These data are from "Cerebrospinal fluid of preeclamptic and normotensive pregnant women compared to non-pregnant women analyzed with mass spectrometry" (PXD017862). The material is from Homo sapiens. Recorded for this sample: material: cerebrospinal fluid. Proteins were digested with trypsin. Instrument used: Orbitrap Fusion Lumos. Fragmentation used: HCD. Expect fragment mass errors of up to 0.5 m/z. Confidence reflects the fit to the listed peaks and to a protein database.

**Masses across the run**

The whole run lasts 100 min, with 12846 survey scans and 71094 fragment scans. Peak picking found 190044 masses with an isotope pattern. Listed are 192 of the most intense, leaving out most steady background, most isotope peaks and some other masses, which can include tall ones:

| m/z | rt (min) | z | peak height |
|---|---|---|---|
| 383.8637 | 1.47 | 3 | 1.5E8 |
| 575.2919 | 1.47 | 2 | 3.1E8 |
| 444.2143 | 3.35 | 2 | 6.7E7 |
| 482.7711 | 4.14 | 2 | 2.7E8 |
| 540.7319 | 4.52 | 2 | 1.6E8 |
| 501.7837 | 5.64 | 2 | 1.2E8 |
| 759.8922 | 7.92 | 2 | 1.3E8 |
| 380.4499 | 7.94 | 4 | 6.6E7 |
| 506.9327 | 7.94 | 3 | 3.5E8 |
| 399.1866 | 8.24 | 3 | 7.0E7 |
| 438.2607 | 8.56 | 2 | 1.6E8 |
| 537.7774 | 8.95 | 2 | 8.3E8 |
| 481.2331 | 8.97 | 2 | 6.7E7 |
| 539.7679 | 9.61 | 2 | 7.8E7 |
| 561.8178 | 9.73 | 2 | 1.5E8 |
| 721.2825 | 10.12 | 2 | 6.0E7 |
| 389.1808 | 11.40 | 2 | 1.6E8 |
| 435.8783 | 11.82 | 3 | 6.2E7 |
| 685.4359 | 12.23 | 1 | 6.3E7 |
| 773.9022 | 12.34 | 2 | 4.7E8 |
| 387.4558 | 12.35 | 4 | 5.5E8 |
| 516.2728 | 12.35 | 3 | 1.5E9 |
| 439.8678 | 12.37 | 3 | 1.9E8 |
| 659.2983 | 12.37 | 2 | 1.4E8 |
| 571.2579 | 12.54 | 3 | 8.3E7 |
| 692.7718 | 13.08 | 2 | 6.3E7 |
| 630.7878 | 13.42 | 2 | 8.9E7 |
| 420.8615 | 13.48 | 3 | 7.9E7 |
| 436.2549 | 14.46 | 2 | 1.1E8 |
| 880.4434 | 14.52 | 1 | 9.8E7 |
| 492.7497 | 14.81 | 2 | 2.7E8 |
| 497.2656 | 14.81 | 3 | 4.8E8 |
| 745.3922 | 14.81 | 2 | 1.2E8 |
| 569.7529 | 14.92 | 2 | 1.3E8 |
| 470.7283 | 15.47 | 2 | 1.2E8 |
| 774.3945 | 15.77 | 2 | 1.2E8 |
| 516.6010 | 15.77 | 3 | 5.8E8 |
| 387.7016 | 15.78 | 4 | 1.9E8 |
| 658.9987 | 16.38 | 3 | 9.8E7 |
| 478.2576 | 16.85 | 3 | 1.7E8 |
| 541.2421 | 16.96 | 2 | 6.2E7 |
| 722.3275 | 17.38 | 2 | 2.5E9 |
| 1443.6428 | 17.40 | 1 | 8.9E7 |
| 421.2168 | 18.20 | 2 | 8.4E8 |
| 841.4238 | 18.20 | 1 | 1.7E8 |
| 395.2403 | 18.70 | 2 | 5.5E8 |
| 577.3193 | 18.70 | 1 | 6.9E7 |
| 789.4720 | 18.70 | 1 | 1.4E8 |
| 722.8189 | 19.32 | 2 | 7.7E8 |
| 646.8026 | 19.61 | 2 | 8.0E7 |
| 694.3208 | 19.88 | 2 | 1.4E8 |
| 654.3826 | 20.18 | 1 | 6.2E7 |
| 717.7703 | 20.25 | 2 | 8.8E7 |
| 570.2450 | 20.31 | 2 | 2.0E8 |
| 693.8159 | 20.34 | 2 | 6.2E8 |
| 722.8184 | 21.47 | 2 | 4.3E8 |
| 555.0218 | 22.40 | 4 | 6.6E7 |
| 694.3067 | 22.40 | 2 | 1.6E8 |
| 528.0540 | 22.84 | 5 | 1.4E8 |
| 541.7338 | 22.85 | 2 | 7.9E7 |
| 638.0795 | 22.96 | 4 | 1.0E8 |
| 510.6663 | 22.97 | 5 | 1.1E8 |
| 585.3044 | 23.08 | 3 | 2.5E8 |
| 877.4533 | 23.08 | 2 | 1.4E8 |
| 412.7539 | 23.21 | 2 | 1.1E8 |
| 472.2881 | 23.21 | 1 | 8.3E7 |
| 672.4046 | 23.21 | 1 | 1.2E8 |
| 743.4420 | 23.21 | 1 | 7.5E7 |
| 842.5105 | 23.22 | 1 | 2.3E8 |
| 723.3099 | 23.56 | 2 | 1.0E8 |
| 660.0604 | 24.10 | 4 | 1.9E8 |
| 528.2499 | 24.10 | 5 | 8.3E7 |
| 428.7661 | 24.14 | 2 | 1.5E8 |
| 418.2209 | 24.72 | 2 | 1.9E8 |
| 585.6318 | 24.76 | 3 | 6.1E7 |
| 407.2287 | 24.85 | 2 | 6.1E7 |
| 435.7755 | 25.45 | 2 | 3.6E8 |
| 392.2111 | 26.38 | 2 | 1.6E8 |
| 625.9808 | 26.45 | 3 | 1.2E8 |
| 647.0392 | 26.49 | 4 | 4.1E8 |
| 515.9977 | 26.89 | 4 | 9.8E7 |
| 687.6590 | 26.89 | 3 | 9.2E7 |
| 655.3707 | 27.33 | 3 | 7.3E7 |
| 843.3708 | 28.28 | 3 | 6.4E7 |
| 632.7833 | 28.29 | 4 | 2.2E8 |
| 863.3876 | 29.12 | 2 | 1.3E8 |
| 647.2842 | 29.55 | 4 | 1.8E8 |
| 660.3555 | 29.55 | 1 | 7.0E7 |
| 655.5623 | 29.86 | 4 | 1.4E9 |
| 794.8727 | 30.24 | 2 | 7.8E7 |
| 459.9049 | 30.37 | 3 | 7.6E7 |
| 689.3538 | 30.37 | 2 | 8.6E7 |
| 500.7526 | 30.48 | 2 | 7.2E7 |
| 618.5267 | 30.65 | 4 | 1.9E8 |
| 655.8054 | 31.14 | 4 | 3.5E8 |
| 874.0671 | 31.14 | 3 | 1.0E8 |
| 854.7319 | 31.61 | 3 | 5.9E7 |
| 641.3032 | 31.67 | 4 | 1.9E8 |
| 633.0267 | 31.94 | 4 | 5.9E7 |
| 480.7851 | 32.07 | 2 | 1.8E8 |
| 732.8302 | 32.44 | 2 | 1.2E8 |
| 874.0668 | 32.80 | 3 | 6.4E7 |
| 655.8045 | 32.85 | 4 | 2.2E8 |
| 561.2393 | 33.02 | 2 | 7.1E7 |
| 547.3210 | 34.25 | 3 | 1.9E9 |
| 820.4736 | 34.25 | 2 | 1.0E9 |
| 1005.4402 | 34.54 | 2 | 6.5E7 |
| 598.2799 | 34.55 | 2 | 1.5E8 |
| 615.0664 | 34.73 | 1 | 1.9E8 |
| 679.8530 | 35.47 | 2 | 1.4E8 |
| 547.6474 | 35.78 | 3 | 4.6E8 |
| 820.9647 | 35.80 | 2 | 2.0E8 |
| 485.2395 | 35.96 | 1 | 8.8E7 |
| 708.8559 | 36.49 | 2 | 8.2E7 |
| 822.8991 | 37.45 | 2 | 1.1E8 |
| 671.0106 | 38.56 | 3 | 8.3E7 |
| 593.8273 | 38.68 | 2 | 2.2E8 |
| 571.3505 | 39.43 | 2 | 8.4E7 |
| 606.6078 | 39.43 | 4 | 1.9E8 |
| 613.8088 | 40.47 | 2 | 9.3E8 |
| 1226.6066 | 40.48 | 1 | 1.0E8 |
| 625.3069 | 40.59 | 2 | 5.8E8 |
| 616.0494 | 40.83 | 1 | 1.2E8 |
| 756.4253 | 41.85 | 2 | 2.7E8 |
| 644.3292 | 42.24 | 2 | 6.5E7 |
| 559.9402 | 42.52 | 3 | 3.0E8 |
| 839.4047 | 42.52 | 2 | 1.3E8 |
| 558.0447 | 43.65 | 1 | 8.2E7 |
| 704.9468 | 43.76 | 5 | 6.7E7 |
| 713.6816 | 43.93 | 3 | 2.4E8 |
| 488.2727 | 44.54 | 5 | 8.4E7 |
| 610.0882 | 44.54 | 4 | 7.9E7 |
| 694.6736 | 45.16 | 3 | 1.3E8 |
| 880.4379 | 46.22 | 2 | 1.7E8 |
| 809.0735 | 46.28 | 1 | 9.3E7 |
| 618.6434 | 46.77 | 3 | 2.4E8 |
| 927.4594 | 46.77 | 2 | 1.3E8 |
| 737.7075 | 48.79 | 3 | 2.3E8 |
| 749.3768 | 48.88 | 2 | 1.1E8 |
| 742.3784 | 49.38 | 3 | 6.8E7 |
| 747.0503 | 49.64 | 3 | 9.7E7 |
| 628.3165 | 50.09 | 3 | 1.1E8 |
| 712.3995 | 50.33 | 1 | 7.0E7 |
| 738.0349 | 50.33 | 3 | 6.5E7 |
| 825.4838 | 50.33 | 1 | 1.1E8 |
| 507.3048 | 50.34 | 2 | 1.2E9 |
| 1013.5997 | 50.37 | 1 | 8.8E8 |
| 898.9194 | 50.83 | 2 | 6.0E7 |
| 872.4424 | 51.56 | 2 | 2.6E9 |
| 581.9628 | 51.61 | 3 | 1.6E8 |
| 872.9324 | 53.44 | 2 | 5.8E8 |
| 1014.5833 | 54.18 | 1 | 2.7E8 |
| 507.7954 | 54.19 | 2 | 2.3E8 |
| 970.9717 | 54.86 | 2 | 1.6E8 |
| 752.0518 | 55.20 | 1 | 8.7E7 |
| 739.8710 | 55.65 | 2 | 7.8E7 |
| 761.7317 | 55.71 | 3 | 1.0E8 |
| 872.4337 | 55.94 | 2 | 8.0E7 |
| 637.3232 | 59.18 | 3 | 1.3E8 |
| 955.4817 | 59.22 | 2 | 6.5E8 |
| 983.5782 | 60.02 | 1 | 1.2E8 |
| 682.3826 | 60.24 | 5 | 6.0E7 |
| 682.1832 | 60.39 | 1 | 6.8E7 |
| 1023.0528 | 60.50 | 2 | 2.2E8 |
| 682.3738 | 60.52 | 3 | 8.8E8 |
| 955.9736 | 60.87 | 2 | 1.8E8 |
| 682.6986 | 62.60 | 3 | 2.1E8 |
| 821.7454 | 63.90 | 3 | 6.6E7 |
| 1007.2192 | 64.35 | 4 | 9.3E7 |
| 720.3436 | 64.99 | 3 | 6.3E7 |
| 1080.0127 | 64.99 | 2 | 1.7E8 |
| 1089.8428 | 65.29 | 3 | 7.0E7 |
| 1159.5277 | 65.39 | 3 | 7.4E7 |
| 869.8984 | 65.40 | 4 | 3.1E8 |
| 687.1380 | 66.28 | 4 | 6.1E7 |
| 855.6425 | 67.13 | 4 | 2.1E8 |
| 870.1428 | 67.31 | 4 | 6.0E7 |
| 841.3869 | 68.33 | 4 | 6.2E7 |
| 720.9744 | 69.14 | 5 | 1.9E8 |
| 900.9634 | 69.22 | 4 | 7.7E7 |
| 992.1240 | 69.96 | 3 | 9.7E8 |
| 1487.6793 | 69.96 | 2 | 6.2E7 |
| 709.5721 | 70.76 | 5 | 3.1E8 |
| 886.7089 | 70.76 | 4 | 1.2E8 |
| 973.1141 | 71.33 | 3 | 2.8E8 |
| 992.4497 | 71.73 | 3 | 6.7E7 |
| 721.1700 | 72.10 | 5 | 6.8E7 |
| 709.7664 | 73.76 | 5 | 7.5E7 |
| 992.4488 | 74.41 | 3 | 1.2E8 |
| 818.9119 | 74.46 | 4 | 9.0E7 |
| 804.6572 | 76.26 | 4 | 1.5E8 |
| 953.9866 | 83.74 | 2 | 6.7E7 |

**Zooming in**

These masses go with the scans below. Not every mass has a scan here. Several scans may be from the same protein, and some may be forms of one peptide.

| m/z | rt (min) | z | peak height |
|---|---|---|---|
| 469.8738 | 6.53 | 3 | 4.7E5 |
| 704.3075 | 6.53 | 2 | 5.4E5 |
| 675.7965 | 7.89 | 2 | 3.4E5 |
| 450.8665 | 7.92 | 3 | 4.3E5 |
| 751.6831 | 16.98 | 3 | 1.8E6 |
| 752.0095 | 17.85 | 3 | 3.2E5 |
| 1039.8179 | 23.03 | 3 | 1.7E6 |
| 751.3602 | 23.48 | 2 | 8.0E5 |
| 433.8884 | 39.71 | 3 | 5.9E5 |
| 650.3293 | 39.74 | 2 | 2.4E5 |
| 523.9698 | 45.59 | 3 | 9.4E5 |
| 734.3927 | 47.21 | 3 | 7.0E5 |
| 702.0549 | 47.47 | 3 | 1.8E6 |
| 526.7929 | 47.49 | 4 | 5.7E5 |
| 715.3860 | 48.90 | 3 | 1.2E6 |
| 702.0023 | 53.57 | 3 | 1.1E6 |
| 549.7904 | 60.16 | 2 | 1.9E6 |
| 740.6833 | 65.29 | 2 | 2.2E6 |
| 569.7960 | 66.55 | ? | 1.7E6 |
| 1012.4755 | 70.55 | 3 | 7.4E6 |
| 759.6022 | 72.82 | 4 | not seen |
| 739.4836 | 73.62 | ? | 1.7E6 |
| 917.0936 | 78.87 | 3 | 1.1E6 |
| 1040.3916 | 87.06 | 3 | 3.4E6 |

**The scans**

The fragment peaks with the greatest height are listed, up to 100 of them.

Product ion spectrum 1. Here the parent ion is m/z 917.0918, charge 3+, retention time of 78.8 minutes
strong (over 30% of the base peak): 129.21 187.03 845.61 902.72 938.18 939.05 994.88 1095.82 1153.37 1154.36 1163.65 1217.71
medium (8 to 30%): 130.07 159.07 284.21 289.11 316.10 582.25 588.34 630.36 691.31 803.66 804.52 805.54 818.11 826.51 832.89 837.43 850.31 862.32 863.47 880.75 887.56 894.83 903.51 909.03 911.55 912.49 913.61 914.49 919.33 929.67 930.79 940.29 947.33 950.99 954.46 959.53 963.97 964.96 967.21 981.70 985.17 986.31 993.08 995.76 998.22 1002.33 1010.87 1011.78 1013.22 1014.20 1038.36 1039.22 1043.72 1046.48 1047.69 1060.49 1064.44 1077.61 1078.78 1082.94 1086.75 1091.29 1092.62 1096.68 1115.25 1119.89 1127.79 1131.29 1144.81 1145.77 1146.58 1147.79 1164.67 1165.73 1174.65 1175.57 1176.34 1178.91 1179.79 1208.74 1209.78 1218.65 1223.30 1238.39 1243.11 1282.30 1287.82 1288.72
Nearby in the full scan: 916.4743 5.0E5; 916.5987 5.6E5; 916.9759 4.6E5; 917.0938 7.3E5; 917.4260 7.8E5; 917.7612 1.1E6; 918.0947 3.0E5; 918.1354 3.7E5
Suggested sequence: DAEEDDSLANSSDLLKELLETGDNR [99%]
From: Proenkephalin-A (PENK, P01210)
Marked peaks: 159.07 (a2), 187.03 (b2), 289.11 (y2), 316.10 (b3), 691.31 (y6), 804.52 (y7), 845.61 (y15(2+)), 902.72 (y16(2+)), 938.18 (y17(2+)), 994.88 (y18(2+)), 1046.48 (y9), 1060.49 (b10), 1095.82 (y20(2+)), 1153.37 (y21(2+)), 1174.65 (y10), 1217.71 (y22(2+)), 1282.30 (y23(2+))

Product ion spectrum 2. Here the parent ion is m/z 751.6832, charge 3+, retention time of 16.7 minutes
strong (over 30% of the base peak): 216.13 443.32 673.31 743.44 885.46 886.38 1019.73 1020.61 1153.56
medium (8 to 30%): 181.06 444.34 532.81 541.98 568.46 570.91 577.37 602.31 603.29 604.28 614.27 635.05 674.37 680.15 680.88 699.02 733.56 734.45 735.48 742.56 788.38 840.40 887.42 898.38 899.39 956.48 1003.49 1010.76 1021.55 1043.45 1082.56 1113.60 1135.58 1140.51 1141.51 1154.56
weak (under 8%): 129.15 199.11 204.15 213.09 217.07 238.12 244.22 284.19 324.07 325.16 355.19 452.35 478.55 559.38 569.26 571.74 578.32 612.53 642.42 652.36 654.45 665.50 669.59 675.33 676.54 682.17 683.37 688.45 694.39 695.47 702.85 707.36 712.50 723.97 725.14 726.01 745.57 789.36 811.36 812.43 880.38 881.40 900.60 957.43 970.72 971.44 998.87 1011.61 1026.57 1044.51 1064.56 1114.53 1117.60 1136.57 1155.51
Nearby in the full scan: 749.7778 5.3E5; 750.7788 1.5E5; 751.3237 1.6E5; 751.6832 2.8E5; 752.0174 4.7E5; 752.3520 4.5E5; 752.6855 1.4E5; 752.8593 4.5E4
Suggested sequence: SQPPEKTEESPSAPDAPTC[Carbamidomethyl]PK [99%]
From: Procollagen C-endopeptidase enhancer 1 (PCOLCE, Q15113)
Marked peaks: 129.15 (y1-H2O), 199.11 (b2-NH3), 216.13 (b2), 244.22 (y2), 443.32 (y8(2+)), 570.91 (y11(2+)), 602.31 (y5), 603.29 (y5 M+1), 614.27 (y12(2+)), 673.31 (y6), 674.37 (y6 M+1), 680.15 (y19(3+)), 733.56 (b14(2+)), 734.45 (y14-H2O(2+)), 743.44 (y14(2+)), 788.38 (y7), 789.36 (y7 M+1), 880.38 (b8-NH3), 885.46 (y8), 886.38 (y8 M+1), 956.48 (y9), 957.43 (y9 M+1), 1019.73 (y19(2+)), 1026.57 (b9), 1043.45 (y10), 1044.51 (y10 M+1), 1113.60 (b10), 1114.53 (b10 M+1), 1140.51 (y11), 1141.51 (y11 M+1)

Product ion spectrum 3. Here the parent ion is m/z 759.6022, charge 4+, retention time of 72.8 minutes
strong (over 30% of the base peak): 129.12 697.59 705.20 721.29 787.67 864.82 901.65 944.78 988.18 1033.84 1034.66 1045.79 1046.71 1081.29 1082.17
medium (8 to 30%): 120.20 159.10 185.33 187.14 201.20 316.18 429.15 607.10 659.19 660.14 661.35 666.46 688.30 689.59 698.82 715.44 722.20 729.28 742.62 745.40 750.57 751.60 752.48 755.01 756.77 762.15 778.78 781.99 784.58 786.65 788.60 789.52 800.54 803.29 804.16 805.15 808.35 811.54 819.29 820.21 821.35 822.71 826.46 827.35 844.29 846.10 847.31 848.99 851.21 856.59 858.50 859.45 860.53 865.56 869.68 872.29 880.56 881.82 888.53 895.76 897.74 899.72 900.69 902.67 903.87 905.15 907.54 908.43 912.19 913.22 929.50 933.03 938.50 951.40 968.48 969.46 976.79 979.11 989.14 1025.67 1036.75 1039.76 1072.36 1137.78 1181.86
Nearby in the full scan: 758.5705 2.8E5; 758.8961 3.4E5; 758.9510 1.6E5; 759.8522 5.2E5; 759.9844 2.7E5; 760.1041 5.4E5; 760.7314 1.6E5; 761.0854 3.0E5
Suggested sequence: DAEEDDSLAN[Deamidated]SSDLLKELLETGDNRER [45%]; DAEEDDSLANSSDLLKELLETGDN[Deamidated]RER [25%]
The fragments leave the site open.
From: Proenkephalin-A (PENK, P01210), if the peptide is right
Marked peaks (first sequence): 159.10 (a2), 187.14 (b2), 316.18 (b3), 697.59 (y18(3+)), 721.29 (y19(3+)), 762.15 (b7), 847.31 (y7), 864.82 (y23(3+)), 944.78 (y16(2+)), 988.18 (y17(2+)), 1045.79 (y18(2+)), 1081.29 (y19(2+)), 1137.78 (y20(2+))

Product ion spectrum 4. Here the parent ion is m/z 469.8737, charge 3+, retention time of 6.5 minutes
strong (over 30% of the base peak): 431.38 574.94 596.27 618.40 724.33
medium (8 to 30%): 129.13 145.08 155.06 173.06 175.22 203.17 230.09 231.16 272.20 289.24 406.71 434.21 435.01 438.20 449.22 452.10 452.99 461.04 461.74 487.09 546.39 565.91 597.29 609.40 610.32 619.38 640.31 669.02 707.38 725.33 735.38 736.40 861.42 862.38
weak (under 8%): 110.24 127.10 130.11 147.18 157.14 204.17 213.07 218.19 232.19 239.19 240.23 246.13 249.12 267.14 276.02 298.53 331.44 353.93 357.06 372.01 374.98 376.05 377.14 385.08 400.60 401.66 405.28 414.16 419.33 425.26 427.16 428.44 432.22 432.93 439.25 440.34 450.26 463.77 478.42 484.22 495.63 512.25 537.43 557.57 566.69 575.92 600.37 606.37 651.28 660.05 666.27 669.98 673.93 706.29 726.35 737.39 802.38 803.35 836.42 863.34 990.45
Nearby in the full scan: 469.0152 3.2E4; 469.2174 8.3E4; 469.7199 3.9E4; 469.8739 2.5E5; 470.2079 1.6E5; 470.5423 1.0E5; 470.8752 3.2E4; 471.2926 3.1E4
Suggested sequence: ATSGTEHQFC[Carbamidomethyl]GGR [99%]
From: Procollagen C-endopeptidase enhancer 1 (PCOLCE, Q15113)
Marked peaks: 145.08 (a2 or y3(2+)), 155.06 (b2-H2O), 157.14 (y1-H2O), 173.06 (b2), 175.22 (y1), 272.20 (y3-NH3), 289.24 (y3), 406.71 (b8(2+)), 431.38 (y7(2+)), 449.22 (y4), 450.26 (y4 M+1), 546.39 (y9(2+)), 565.91 (y10-H2O(2+)), 574.94 (y10(2+)), 596.27 (y5), 597.29 (y5 M+1), 618.40 (y11(2+)), 666.27 (b7-H2O), 669.02 (y12(2+)), 724.33 (y6), 725.33 (y6 M+1), 861.42 (y7), 862.38 (y7 M+1), 990.45 (y8)

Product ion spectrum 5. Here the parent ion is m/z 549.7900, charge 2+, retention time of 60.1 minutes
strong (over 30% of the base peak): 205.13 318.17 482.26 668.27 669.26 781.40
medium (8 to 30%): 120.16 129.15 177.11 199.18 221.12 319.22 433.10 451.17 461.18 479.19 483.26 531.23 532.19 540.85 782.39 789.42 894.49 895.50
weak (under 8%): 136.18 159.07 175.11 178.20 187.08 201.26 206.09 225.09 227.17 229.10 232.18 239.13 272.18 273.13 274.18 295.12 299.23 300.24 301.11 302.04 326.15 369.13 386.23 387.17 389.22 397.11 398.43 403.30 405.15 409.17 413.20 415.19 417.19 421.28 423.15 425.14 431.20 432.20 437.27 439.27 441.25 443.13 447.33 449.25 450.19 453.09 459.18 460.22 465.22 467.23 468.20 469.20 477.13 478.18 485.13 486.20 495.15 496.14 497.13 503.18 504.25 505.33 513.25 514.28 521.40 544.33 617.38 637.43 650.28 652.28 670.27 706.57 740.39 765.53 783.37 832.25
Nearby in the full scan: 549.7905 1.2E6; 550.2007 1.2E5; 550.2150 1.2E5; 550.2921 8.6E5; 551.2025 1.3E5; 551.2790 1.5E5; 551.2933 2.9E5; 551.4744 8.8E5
Suggested sequence: GFLLWYSGR [99%]
From: Procollagen C-endopeptidase enhancer 1 (PCOLCE, Q15113)
Marked peaks: 120.16 (Imm-F), 136.18 (Imm-Y), 159.07 (Imm-W), 175.11 (y1), 177.11 (a2), 187.08 (b2-H2O), 205.13 (b2), 232.18 (y2), 300.24 (b3-H2O), 318.17 (b3), 319.22 (y3), 431.20 (b4), 465.22 (y4-NH3), 482.26 (y4), 483.26 (y4 M+1), 540.85 (prec-H2O(2+)), 617.38 (b5), 650.28 (y5-H2O), 668.27 (y5), 669.26 (y5 M+1), 781.40 (y6), 782.39 (y6 M+1), 894.49 (y7), 895.50 (y7 M+1)

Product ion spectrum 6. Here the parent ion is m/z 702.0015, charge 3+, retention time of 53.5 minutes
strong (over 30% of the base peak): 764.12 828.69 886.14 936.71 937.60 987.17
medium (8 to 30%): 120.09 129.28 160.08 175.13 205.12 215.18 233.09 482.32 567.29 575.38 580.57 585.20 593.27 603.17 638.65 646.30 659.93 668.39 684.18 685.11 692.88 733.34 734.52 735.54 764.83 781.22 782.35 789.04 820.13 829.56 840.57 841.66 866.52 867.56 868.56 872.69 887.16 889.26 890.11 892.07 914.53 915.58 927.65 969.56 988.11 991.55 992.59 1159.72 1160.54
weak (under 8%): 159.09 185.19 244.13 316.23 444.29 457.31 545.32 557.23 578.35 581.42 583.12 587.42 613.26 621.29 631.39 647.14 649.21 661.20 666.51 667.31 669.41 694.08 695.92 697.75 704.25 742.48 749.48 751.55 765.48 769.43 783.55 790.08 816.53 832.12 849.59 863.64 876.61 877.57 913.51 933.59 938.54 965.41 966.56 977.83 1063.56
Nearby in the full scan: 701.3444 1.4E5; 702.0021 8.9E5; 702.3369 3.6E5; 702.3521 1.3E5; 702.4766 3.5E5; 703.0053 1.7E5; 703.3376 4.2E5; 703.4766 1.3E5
Relative to scan 5, the neutral mass is about 1005.42 Da heavier. The peaks in common include that scan's y1, y4, y5 and y6.
Suggested sequence: MTTDEGTGGRGFLLWYSGR [99%]
From: Procollagen C-endopeptidase enhancer 1 (PCOLCE, Q15113)
Marked peaks: 120.09 (Imm-F), 159.09 (Imm-W), 160.08 (y3(2+)), 175.13 (y1), 205.12 (a2), 215.18 (b2-H2O or y2-NH3), 233.09 (b2), 316.23 (b3-H2O), 482.32 (y4), 578.35 (b5), 668.39 (y5), 685.11 (y12(2+)), 735.54 (y13(2+)), 764.12 (y14(2+)), 781.22 (y6), 828.69 (y15(2+)), 886.14 (y16(2+)), 936.71 (y17(2+)), 965.41 (b18(2+)), 987.17 (y18(2+)), 1063.56 (b11)

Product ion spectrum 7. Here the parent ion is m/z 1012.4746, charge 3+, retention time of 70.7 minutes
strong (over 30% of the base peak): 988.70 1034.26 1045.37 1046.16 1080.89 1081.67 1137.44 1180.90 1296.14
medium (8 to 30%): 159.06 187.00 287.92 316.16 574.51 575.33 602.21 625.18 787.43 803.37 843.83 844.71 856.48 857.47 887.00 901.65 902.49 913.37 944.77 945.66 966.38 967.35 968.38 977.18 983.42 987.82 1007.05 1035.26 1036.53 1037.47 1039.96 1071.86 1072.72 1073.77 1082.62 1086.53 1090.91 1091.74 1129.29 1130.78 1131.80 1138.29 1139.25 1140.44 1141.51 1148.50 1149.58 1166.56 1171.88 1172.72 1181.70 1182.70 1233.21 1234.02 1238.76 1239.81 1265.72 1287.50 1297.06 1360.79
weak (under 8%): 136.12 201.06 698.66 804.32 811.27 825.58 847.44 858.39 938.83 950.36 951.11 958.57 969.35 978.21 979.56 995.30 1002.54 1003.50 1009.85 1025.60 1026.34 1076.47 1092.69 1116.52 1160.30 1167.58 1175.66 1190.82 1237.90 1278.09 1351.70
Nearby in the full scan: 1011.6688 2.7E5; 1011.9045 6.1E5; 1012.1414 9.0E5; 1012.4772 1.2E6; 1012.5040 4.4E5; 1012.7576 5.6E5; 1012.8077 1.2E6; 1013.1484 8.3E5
Suggested sequence: DAEEDDSLANSSDLLKELLETGDN[Deamidated]RER [40%]
From: Proenkephalin-A (PENK, P01210), if the peptide is right
Marked peaks: 187.00 (b2), 316.16 (b3), 787.43 (y13(2+)), 847.44 (a8), 901.65 (y15(2+)), 979.56 (y17-H2O(2+)), 988.70 (y17(2+)), 1045.37 (y18(2+)), 1080.89 (y19(2+)), 1137.44 (y20(2+)), 1180.90 (y21(2+)), 1238.76 (y22(2+)), 1296.14 (y23(2+)), 1351.70 (y24-H2O(2+)), 1360.79 (y24(2+))

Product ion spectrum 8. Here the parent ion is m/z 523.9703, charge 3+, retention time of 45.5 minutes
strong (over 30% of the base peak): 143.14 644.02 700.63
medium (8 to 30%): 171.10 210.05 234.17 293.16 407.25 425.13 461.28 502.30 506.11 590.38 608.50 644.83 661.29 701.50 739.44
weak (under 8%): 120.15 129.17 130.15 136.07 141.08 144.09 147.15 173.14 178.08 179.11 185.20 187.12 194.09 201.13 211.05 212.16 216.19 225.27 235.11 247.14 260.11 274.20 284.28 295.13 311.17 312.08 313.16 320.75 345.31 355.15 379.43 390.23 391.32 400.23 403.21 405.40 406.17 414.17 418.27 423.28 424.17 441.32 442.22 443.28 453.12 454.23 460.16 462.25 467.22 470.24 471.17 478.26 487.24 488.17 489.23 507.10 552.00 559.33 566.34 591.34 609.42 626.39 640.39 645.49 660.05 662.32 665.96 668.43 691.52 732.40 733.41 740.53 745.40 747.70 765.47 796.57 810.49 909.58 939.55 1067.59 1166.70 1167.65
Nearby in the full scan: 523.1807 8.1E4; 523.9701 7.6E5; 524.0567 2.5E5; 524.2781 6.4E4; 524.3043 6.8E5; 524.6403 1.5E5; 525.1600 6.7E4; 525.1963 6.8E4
Suggested sequence: GILALRDVAAEAGVSK [99%]
From: Cartilage acidic protein 1 (CRTAC1, Q9NQ79)
Marked peaks: 143.14 (a2), 147.15 (y1), 171.10 (b2), 216.19 (y2-H2O), 234.17 (y2), 284.28 (b3), 355.15 (b4), 390.23 (y4), 407.25 (y9-H2O(2+)), 443.28 (y5-H2O), 461.28 (y5), 462.25 (y5 M+1), 590.38 (y6), 591.34 (y6 M+1), 608.50 (y12(2+)), 644.02 (y13(2+)), 661.29 (y7), 662.32 (y7 M+1), 700.63 (y14(2+)), 732.40 (y8), 739.44 (b7), 740.53 (b7 M+1), 909.58 (b9)

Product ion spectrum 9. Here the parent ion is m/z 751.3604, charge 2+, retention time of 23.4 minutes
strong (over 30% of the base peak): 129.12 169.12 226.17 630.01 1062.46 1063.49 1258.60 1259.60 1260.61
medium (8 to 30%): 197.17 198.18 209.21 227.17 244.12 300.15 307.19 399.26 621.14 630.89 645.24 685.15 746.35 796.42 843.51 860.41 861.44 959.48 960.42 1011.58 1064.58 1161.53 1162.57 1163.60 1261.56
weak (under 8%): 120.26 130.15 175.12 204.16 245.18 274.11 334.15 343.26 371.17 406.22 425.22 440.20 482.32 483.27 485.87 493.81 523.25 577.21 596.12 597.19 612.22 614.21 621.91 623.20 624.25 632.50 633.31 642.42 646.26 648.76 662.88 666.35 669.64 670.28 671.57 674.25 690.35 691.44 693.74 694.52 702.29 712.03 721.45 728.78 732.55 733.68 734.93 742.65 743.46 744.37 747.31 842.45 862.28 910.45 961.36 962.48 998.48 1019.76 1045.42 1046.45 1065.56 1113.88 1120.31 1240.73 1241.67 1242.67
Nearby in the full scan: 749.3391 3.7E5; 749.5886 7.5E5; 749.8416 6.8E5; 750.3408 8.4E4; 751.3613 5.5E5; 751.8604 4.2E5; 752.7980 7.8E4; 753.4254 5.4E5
Suggested sequence: DKPVCVNTYGSYR [99%]
From: Cartilage acidic protein 1 (CRTAC1, Q9NQ79)
Marked peaks: 175.12 (y1), 226.17 (b2-H2O), 244.12 (b2), 425.22 (y3), 440.20 (b4), 482.32 (y4), 630.01 (y11(2+)), 642.42 (b6), 645.24 (y5), 646.26 (y5 M+1), 746.35 (y6), 747.31 (y6 M+1), 842.45 (y7-H2O), 860.41 (y7), 959.48 (y8), 960.42 (y8 M+1), 1045.42 (y9-NH3), 1062.46 (y9), 1063.49 (y9 M+1), 1161.53 (y10), 1162.57 (y10 M+1), 1258.60 (y11), 1259.60 (y11 M+1)

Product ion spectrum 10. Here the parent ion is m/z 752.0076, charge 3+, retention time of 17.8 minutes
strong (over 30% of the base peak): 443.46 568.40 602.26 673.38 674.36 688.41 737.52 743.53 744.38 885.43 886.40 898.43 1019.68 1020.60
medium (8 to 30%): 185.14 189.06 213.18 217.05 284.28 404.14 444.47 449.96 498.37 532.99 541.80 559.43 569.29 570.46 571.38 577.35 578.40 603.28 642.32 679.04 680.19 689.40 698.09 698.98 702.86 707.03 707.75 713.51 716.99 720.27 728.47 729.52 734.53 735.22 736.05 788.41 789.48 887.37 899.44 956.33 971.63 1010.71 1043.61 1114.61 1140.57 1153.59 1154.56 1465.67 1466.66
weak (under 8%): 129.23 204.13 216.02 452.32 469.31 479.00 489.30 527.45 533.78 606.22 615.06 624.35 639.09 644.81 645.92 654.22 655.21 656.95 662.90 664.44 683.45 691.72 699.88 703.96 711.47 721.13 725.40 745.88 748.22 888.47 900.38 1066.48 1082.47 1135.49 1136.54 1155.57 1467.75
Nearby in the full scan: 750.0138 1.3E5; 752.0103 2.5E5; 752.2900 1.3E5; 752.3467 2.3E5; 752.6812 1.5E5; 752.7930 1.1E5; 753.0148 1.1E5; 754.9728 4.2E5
Against scan 2, this peptide measures about 0.97 Da heavier. Recurring here: scan 2's y8, y8(2+), y9, y10, y11, y14(2+), y19(2+) and y19(3+).
Suggested sequence: SQ[Deamidated]PPEKTEESPSAPDAPTC[Carbamidomethyl]PK [95%]
From: Procollagen C-endopeptidase enhancer 1 (PCOLCE, Q15113)
Marked peaks: 129.23 (y1-H2O), 189.06 (a2), 217.05 (b2), 404.14 (y3), 443.46 (y8(2+)), 449.96 (b8(2+)), 479.00 (y9(2+)), 602.26 (y5), 603.28 (y5 M+1), 673.38 (y6), 679.04 (y13(2+)), 680.19 (y19(3+)), 743.53 (y14(2+)), 788.41 (y7), 885.43 (y8), 886.40 (y8 M+1), 898.43 (b8), 899.44 (b8 M+1), 956.33 (y9), 1019.68 (y19(2+)), 1043.61 (y10), 1114.61 (b10), 1140.57 (y11)

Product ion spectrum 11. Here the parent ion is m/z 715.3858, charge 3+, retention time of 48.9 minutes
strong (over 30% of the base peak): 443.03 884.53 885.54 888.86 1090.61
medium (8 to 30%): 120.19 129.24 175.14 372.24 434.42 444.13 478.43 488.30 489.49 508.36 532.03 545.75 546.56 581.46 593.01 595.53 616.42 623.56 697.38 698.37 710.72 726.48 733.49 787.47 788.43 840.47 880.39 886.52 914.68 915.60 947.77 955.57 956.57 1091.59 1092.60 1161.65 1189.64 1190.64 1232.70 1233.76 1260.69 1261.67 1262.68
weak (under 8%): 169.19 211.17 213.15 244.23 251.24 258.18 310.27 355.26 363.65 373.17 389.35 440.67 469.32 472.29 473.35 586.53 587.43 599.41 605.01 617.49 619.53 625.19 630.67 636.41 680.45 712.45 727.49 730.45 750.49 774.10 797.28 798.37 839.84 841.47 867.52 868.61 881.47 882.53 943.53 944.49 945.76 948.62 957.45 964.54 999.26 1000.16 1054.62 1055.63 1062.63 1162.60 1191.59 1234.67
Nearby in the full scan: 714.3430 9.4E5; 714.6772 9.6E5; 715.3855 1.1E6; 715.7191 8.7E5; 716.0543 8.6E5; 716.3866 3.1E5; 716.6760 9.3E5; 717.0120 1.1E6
Suggested sequence: FCGTFRPAPLVAPGNQVTLR [99%]
From: Procollagen C-endopeptidase enhancer 1 (PCOLCE, Q15113)
Marked peaks: 120.19 (Imm-F), 175.14 (y1), 251.24 (b2), 372.24 (y3-NH3), 389.35 (y3), 443.03 (y8(2+)), 478.43 (y9(2+)), 488.30 (y4), 489.49 (b9(2+)), 545.75 (b10(2+)), 595.53 (b11(2+)), 599.41 (y5-NH3), 616.42 (y5), 730.45 (y6), 787.47 (y7), 788.43 (y7 M+1), 867.52 (y8-NH3), 868.61 (y16(2+)), 880.39 (b8), 881.47 (b8 M+1), 884.53 (y8), 885.54 (y8 M+1), 947.77 (y18(2+)), 955.57 (y9), 956.57 (y9 M+1), 999.26 (y19(2+)), 1054.62 (y10), 1055.63 (y10 M+1), 1090.61 (b10), 1091.59 (b10 M+1), 1189.64 (b11), 1190.64 (b11 M+1), 1260.69 (b12), 1261.67 (b12 M+1)

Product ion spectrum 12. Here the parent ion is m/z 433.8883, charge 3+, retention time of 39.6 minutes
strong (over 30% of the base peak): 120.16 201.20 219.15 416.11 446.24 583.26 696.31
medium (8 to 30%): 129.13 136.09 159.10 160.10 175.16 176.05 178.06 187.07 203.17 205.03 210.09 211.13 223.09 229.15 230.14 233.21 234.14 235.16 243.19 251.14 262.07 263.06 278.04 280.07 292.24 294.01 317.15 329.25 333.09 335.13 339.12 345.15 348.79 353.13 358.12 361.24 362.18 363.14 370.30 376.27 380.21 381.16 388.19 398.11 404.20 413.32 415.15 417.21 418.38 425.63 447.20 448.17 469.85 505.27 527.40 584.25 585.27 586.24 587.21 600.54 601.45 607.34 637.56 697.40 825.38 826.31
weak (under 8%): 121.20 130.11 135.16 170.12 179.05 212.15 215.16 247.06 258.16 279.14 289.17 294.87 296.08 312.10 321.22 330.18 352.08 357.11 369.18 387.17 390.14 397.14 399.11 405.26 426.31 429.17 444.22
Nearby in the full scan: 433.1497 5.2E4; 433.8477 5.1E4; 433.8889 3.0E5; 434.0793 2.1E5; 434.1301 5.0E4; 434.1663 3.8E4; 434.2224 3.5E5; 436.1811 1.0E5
Suggested sequence: VFDLELHPACR [99%]
From: Procollagen C-endopeptidase enhancer 1 (PCOLCE, Q15113)
Marked peaks: 120.16 (Imm-F), 175.16 (y1 or y3(2+)), 219.15 (a2), 229.15 (b2-H2O), 247.06 (b2), 278.04 (y2), 292.24 (y5(2+)), 348.79 (y6(2+)), 362.18 (b3), 413.32 (y7(2+)), 429.17 (y4-NH3), 446.24 (y4), 447.20 (y4 M+1), 469.85 (y8(2+)), 527.40 (y9(2+)), 583.26 (y5), 584.25 (y5 M+1), 696.31 (y6), 697.40 (y6 M+1), 825.38 (y7), 826.31 (y7 M+1)

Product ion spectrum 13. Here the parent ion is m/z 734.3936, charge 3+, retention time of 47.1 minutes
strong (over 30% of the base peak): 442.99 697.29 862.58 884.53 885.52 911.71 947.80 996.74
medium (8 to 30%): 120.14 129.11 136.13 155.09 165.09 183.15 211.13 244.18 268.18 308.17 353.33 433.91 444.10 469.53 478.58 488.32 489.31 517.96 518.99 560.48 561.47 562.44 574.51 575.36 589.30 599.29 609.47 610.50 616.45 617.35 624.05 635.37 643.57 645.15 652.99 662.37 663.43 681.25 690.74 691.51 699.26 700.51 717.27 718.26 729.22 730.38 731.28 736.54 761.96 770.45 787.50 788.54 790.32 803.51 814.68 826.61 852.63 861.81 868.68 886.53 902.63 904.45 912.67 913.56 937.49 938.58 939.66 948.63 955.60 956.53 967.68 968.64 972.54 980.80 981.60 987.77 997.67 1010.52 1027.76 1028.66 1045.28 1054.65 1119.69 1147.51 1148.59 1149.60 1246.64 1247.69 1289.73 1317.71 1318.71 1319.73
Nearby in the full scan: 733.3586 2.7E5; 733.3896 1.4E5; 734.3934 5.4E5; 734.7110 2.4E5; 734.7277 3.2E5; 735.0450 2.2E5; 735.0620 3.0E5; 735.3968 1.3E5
Compared with scan 11, this peptide measures about 57.02 Da heavier. Shared peaks include scan 11's y6, y7, y8, y8(2+), y9, y10, y16(2+) and y18(2+). Shifted by that mass, divided by the ion's charge: scan 11's b2 to 308.17, b8 to 937.49, b9(2+) to 517.96, b10 to 1147.51, b10(2+) to 574.51.
Suggested sequence: FC[Carbamidomethyl]GTFRPAPLVAPGNQVTLR [99%]
From: Procollagen C-endopeptidase enhancer 1 (PCOLCE, Q15113)
Marked peaks: 120.14 (Imm-F), 308.17 (b2), 442.99 (y8(2+)), 488.32 (y4), 517.96 (b9(2+)), 574.51 (b10(2+)), 616.45 (y5), 624.05 (b11(2+) or y12-H2O(2+)), 730.38 (y6), 736.54 (b14(2+)), 770.45 (y7-NH3), 787.50 (y7), 868.68 (y16(2+)), 884.53 (y8), 885.52 (y8 M+1), 937.49 (b8), 947.80 (y18(2+)), 955.60 (y9), 956.53 (y9 M+1), 1027.76 (y19(2+)), 1054.65 (y10), 1147.51 (b10), 1148.59 (b10 M+1), 1246.64 (b11), 1317.71 (b12), 1318.71 (b12 M+1)

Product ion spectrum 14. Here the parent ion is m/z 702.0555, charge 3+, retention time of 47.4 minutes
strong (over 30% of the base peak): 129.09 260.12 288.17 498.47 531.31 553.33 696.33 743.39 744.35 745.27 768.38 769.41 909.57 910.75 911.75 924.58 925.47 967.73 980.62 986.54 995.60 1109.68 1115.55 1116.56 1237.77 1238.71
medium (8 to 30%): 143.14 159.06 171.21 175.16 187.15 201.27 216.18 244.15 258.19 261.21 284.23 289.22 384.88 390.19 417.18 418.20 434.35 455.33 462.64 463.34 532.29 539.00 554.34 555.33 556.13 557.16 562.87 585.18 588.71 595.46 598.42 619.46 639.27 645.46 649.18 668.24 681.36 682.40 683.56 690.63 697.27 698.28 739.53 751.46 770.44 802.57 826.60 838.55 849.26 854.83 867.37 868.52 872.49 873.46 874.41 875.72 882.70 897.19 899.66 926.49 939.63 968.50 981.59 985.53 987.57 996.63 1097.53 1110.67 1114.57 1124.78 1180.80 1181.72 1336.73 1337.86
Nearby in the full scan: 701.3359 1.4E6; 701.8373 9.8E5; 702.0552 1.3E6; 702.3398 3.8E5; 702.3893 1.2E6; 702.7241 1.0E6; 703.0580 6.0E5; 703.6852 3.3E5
Relative to scan 8, the neutral mass is about 534.26 Da heavier. Shared peaks include that scan's b2, b3, b7 and b9. Shifted by that mass, divided by the ion's charge: that scan's y1 to 681.36 (y6 here), y2 to 768.38 (y7 here), y4 to 924.58 (y9 here), y5 to 995.60 (y10 here), y12(2+) to 875.72 (y17(2+) here).
Suggested sequence: GILALRDVAAEAGVSKYTGGR [99%]
From: Cartilage acidic protein 1 (CRTAC1, Q9NQ79)
Marked peaks: 143.14 (a2), 171.21 (b2), 175.16 (y1), 284.23 (b3), 289.22 (y3), 384.88 (y7(2+)), 390.19 (y4), 434.35 (y8(2+)), 455.33 (b9(2+)), 498.47 (y10(2+)), 553.33 (y5), 554.34 (y5 M+1), 562.87 (y11(2+)), 598.42 (y12(2+)), 619.46 (b13(2+)), 681.36 (y6), 683.56 (y14(2+)), 696.33 (prec-H2O(3+)), 739.53 (b7), 751.46 (y7-NH3), 768.38 (y7), 769.41 (y7 M+1), 838.55 (b8), 875.72 (y17(2+)), 899.66 (b18-H2O(2+)), 909.57 (b9), 924.58 (y9), 925.47 (y9 M+1), 967.73 (y19(2+)), 980.62 (b10), 981.59 (b10 M+1), 995.60 (y10), 996.63 (y10 M+1), 1109.68 (b11), 1110.67 (b11 M+1), 1180.80 (b12), 1181.72 (b12 M+1), 1237.77 (b13), 1238.71 (b13 M+1), 1336.73 (b14), 1337.86 (b14 M+1)

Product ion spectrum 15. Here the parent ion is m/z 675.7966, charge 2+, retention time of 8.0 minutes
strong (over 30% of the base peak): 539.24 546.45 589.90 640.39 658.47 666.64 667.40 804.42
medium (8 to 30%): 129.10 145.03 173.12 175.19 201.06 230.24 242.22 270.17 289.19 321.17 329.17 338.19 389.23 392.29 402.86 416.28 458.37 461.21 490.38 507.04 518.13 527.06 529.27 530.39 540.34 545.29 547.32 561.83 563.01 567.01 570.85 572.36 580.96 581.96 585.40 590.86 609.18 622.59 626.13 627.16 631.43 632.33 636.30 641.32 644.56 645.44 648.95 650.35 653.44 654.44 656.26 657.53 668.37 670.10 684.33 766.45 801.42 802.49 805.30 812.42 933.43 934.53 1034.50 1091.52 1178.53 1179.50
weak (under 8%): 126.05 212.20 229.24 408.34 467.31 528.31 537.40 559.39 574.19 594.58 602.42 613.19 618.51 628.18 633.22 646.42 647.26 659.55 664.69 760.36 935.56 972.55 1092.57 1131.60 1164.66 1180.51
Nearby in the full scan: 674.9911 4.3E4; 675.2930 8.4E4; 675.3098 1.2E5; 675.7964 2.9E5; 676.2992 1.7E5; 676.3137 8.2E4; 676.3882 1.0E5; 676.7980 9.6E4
Relative to scan 4, this peptide measures about 57.02 Da lighter. The peaks in common include scan 4's b2, y1 and y3. Shifted by that mass, divided by the ion's charge: that scan's y4 to 392.29, y5 to 539.24, y7 to 804.42, y7(2+) to 402.86, y8 to 933.43.
Suggested sequence: ATSGTEHQFCGGR [99%]
From: Procollagen C-endopeptidase enhancer 1 (PCOLCE, Q15113)
Marked peaks: 173.12 (b2), 175.19 (y1), 242.22 (b3-H2O), 289.19 (y3), 392.29 (y4), 402.86 (y7(2+)), 467.31 (y8(2+)), 529.27 (b6-H2O), 537.40 (y10-H2O(2+)), 539.24 (y5), 540.34 (y5 M+1), 546.45 (y10(2+)), 589.90 (y11(2+)), 640.39 (y12(2+)), 650.35 (y6-NH3), 666.64 (prec-H2O(2+)), 684.33 (b7), 804.42 (y7), 805.30 (y7 M+1), 812.42 (b8), 933.43 (y8), 934.53 (y8 M+1), 1034.50 (y9), 1091.52 (y10), 1092.57 (y10 M+1), 1178.53 (y11), 1179.50 (y11 M+1)

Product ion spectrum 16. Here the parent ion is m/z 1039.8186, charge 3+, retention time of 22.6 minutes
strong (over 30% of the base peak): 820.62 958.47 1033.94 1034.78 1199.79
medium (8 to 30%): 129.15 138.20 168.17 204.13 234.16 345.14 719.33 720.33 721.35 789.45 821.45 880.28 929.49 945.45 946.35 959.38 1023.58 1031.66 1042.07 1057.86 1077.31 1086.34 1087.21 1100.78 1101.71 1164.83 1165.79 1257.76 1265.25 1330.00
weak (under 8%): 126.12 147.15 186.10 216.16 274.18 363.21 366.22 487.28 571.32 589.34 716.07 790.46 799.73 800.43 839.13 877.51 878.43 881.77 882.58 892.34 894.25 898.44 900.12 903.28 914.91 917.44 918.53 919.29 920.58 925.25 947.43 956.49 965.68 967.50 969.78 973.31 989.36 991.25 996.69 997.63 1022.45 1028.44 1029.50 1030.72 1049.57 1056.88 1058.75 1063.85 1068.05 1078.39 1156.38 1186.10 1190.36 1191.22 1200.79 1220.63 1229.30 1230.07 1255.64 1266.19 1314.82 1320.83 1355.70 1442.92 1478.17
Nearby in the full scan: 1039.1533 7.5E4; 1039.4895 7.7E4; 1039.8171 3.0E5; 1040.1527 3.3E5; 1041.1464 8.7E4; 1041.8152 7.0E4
Suggested sequence: no confident match

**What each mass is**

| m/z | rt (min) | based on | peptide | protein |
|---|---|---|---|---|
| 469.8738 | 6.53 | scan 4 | ATSGTEHQFC[Carbamidomethyl]GGR | PCOLCE |
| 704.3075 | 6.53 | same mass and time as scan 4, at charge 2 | ATSGTEHQFC[Carbamidomethyl]GGR | PCOLCE |
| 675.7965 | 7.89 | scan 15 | ATSGTEHQFCGGR | PCOLCE |
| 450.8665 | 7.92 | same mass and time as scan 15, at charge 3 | ATSGTEHQFCGGR | PCOLCE |
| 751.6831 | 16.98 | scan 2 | SQPPEKTEESPSAPDAPTC[Carbamidomethyl]PK | PCOLCE |
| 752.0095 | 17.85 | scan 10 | SQ[Deamidated]PPEKTEESPSAPDAPTC[Carbamidomethyl]PK | PCOLCE |
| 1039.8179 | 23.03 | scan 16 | no label | - |
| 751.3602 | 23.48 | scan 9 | DKPVCVNTYGSYR | CRTAC1 |
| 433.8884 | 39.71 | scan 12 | VFDLELHPACR | PCOLCE |
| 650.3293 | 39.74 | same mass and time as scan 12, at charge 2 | VFDLELHPACR | PCOLCE |
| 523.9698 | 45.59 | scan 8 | GILALRDVAAEAGVSK | CRTAC1 |
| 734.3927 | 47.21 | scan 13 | FC[Carbamidomethyl]GTFRPAPLVAPGNQVTLR | PCOLCE |
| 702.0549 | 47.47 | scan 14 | GILALRDVAAEAGVSKYTGGR | CRTAC1 |
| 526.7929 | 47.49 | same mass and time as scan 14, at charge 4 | GILALRDVAAEAGVSKYTGGR | CRTAC1 |
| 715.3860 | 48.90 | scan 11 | FCGTFRPAPLVAPGNQVTLR | PCOLCE |
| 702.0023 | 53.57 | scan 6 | MTTDEGTGGRGFLLWYSGR | PCOLCE |
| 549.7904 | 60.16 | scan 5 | GFLLWYSGR | PCOLCE |
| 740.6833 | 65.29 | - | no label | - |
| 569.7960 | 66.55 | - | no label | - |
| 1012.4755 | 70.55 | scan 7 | DAEEDDSLANSSDLLKELLETGDN[Deamidated]RER (only a guess) | PENK, if the peptide is right |
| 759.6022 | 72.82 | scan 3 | DAEEDDSLAN[Deamidated]SSDLLKELLETGDNRER (only a guess) | PENK, if the peptide is right |
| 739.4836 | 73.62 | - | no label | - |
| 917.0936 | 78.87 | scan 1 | DAEEDDSLANSSDLLKELLETGDNR | PENK |
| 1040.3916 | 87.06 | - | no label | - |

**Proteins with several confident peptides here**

- Scans 2, 4, 5, 6, 10, 11, 12, 13 and 15: 6 peptides of Procollagen C-endopeptidase enhancer 1 (PCOLCE, Q15113). These scans cover residues 81-91, 111-162 and 300-320 of its 449 residues.
- Scans 8, 9 and 14: 3 peptides of Cartilage acidic protein 1 (CRTAC1, Q9NQ79). These scans cover residues 221-241 and 573-585 of its 661 residues.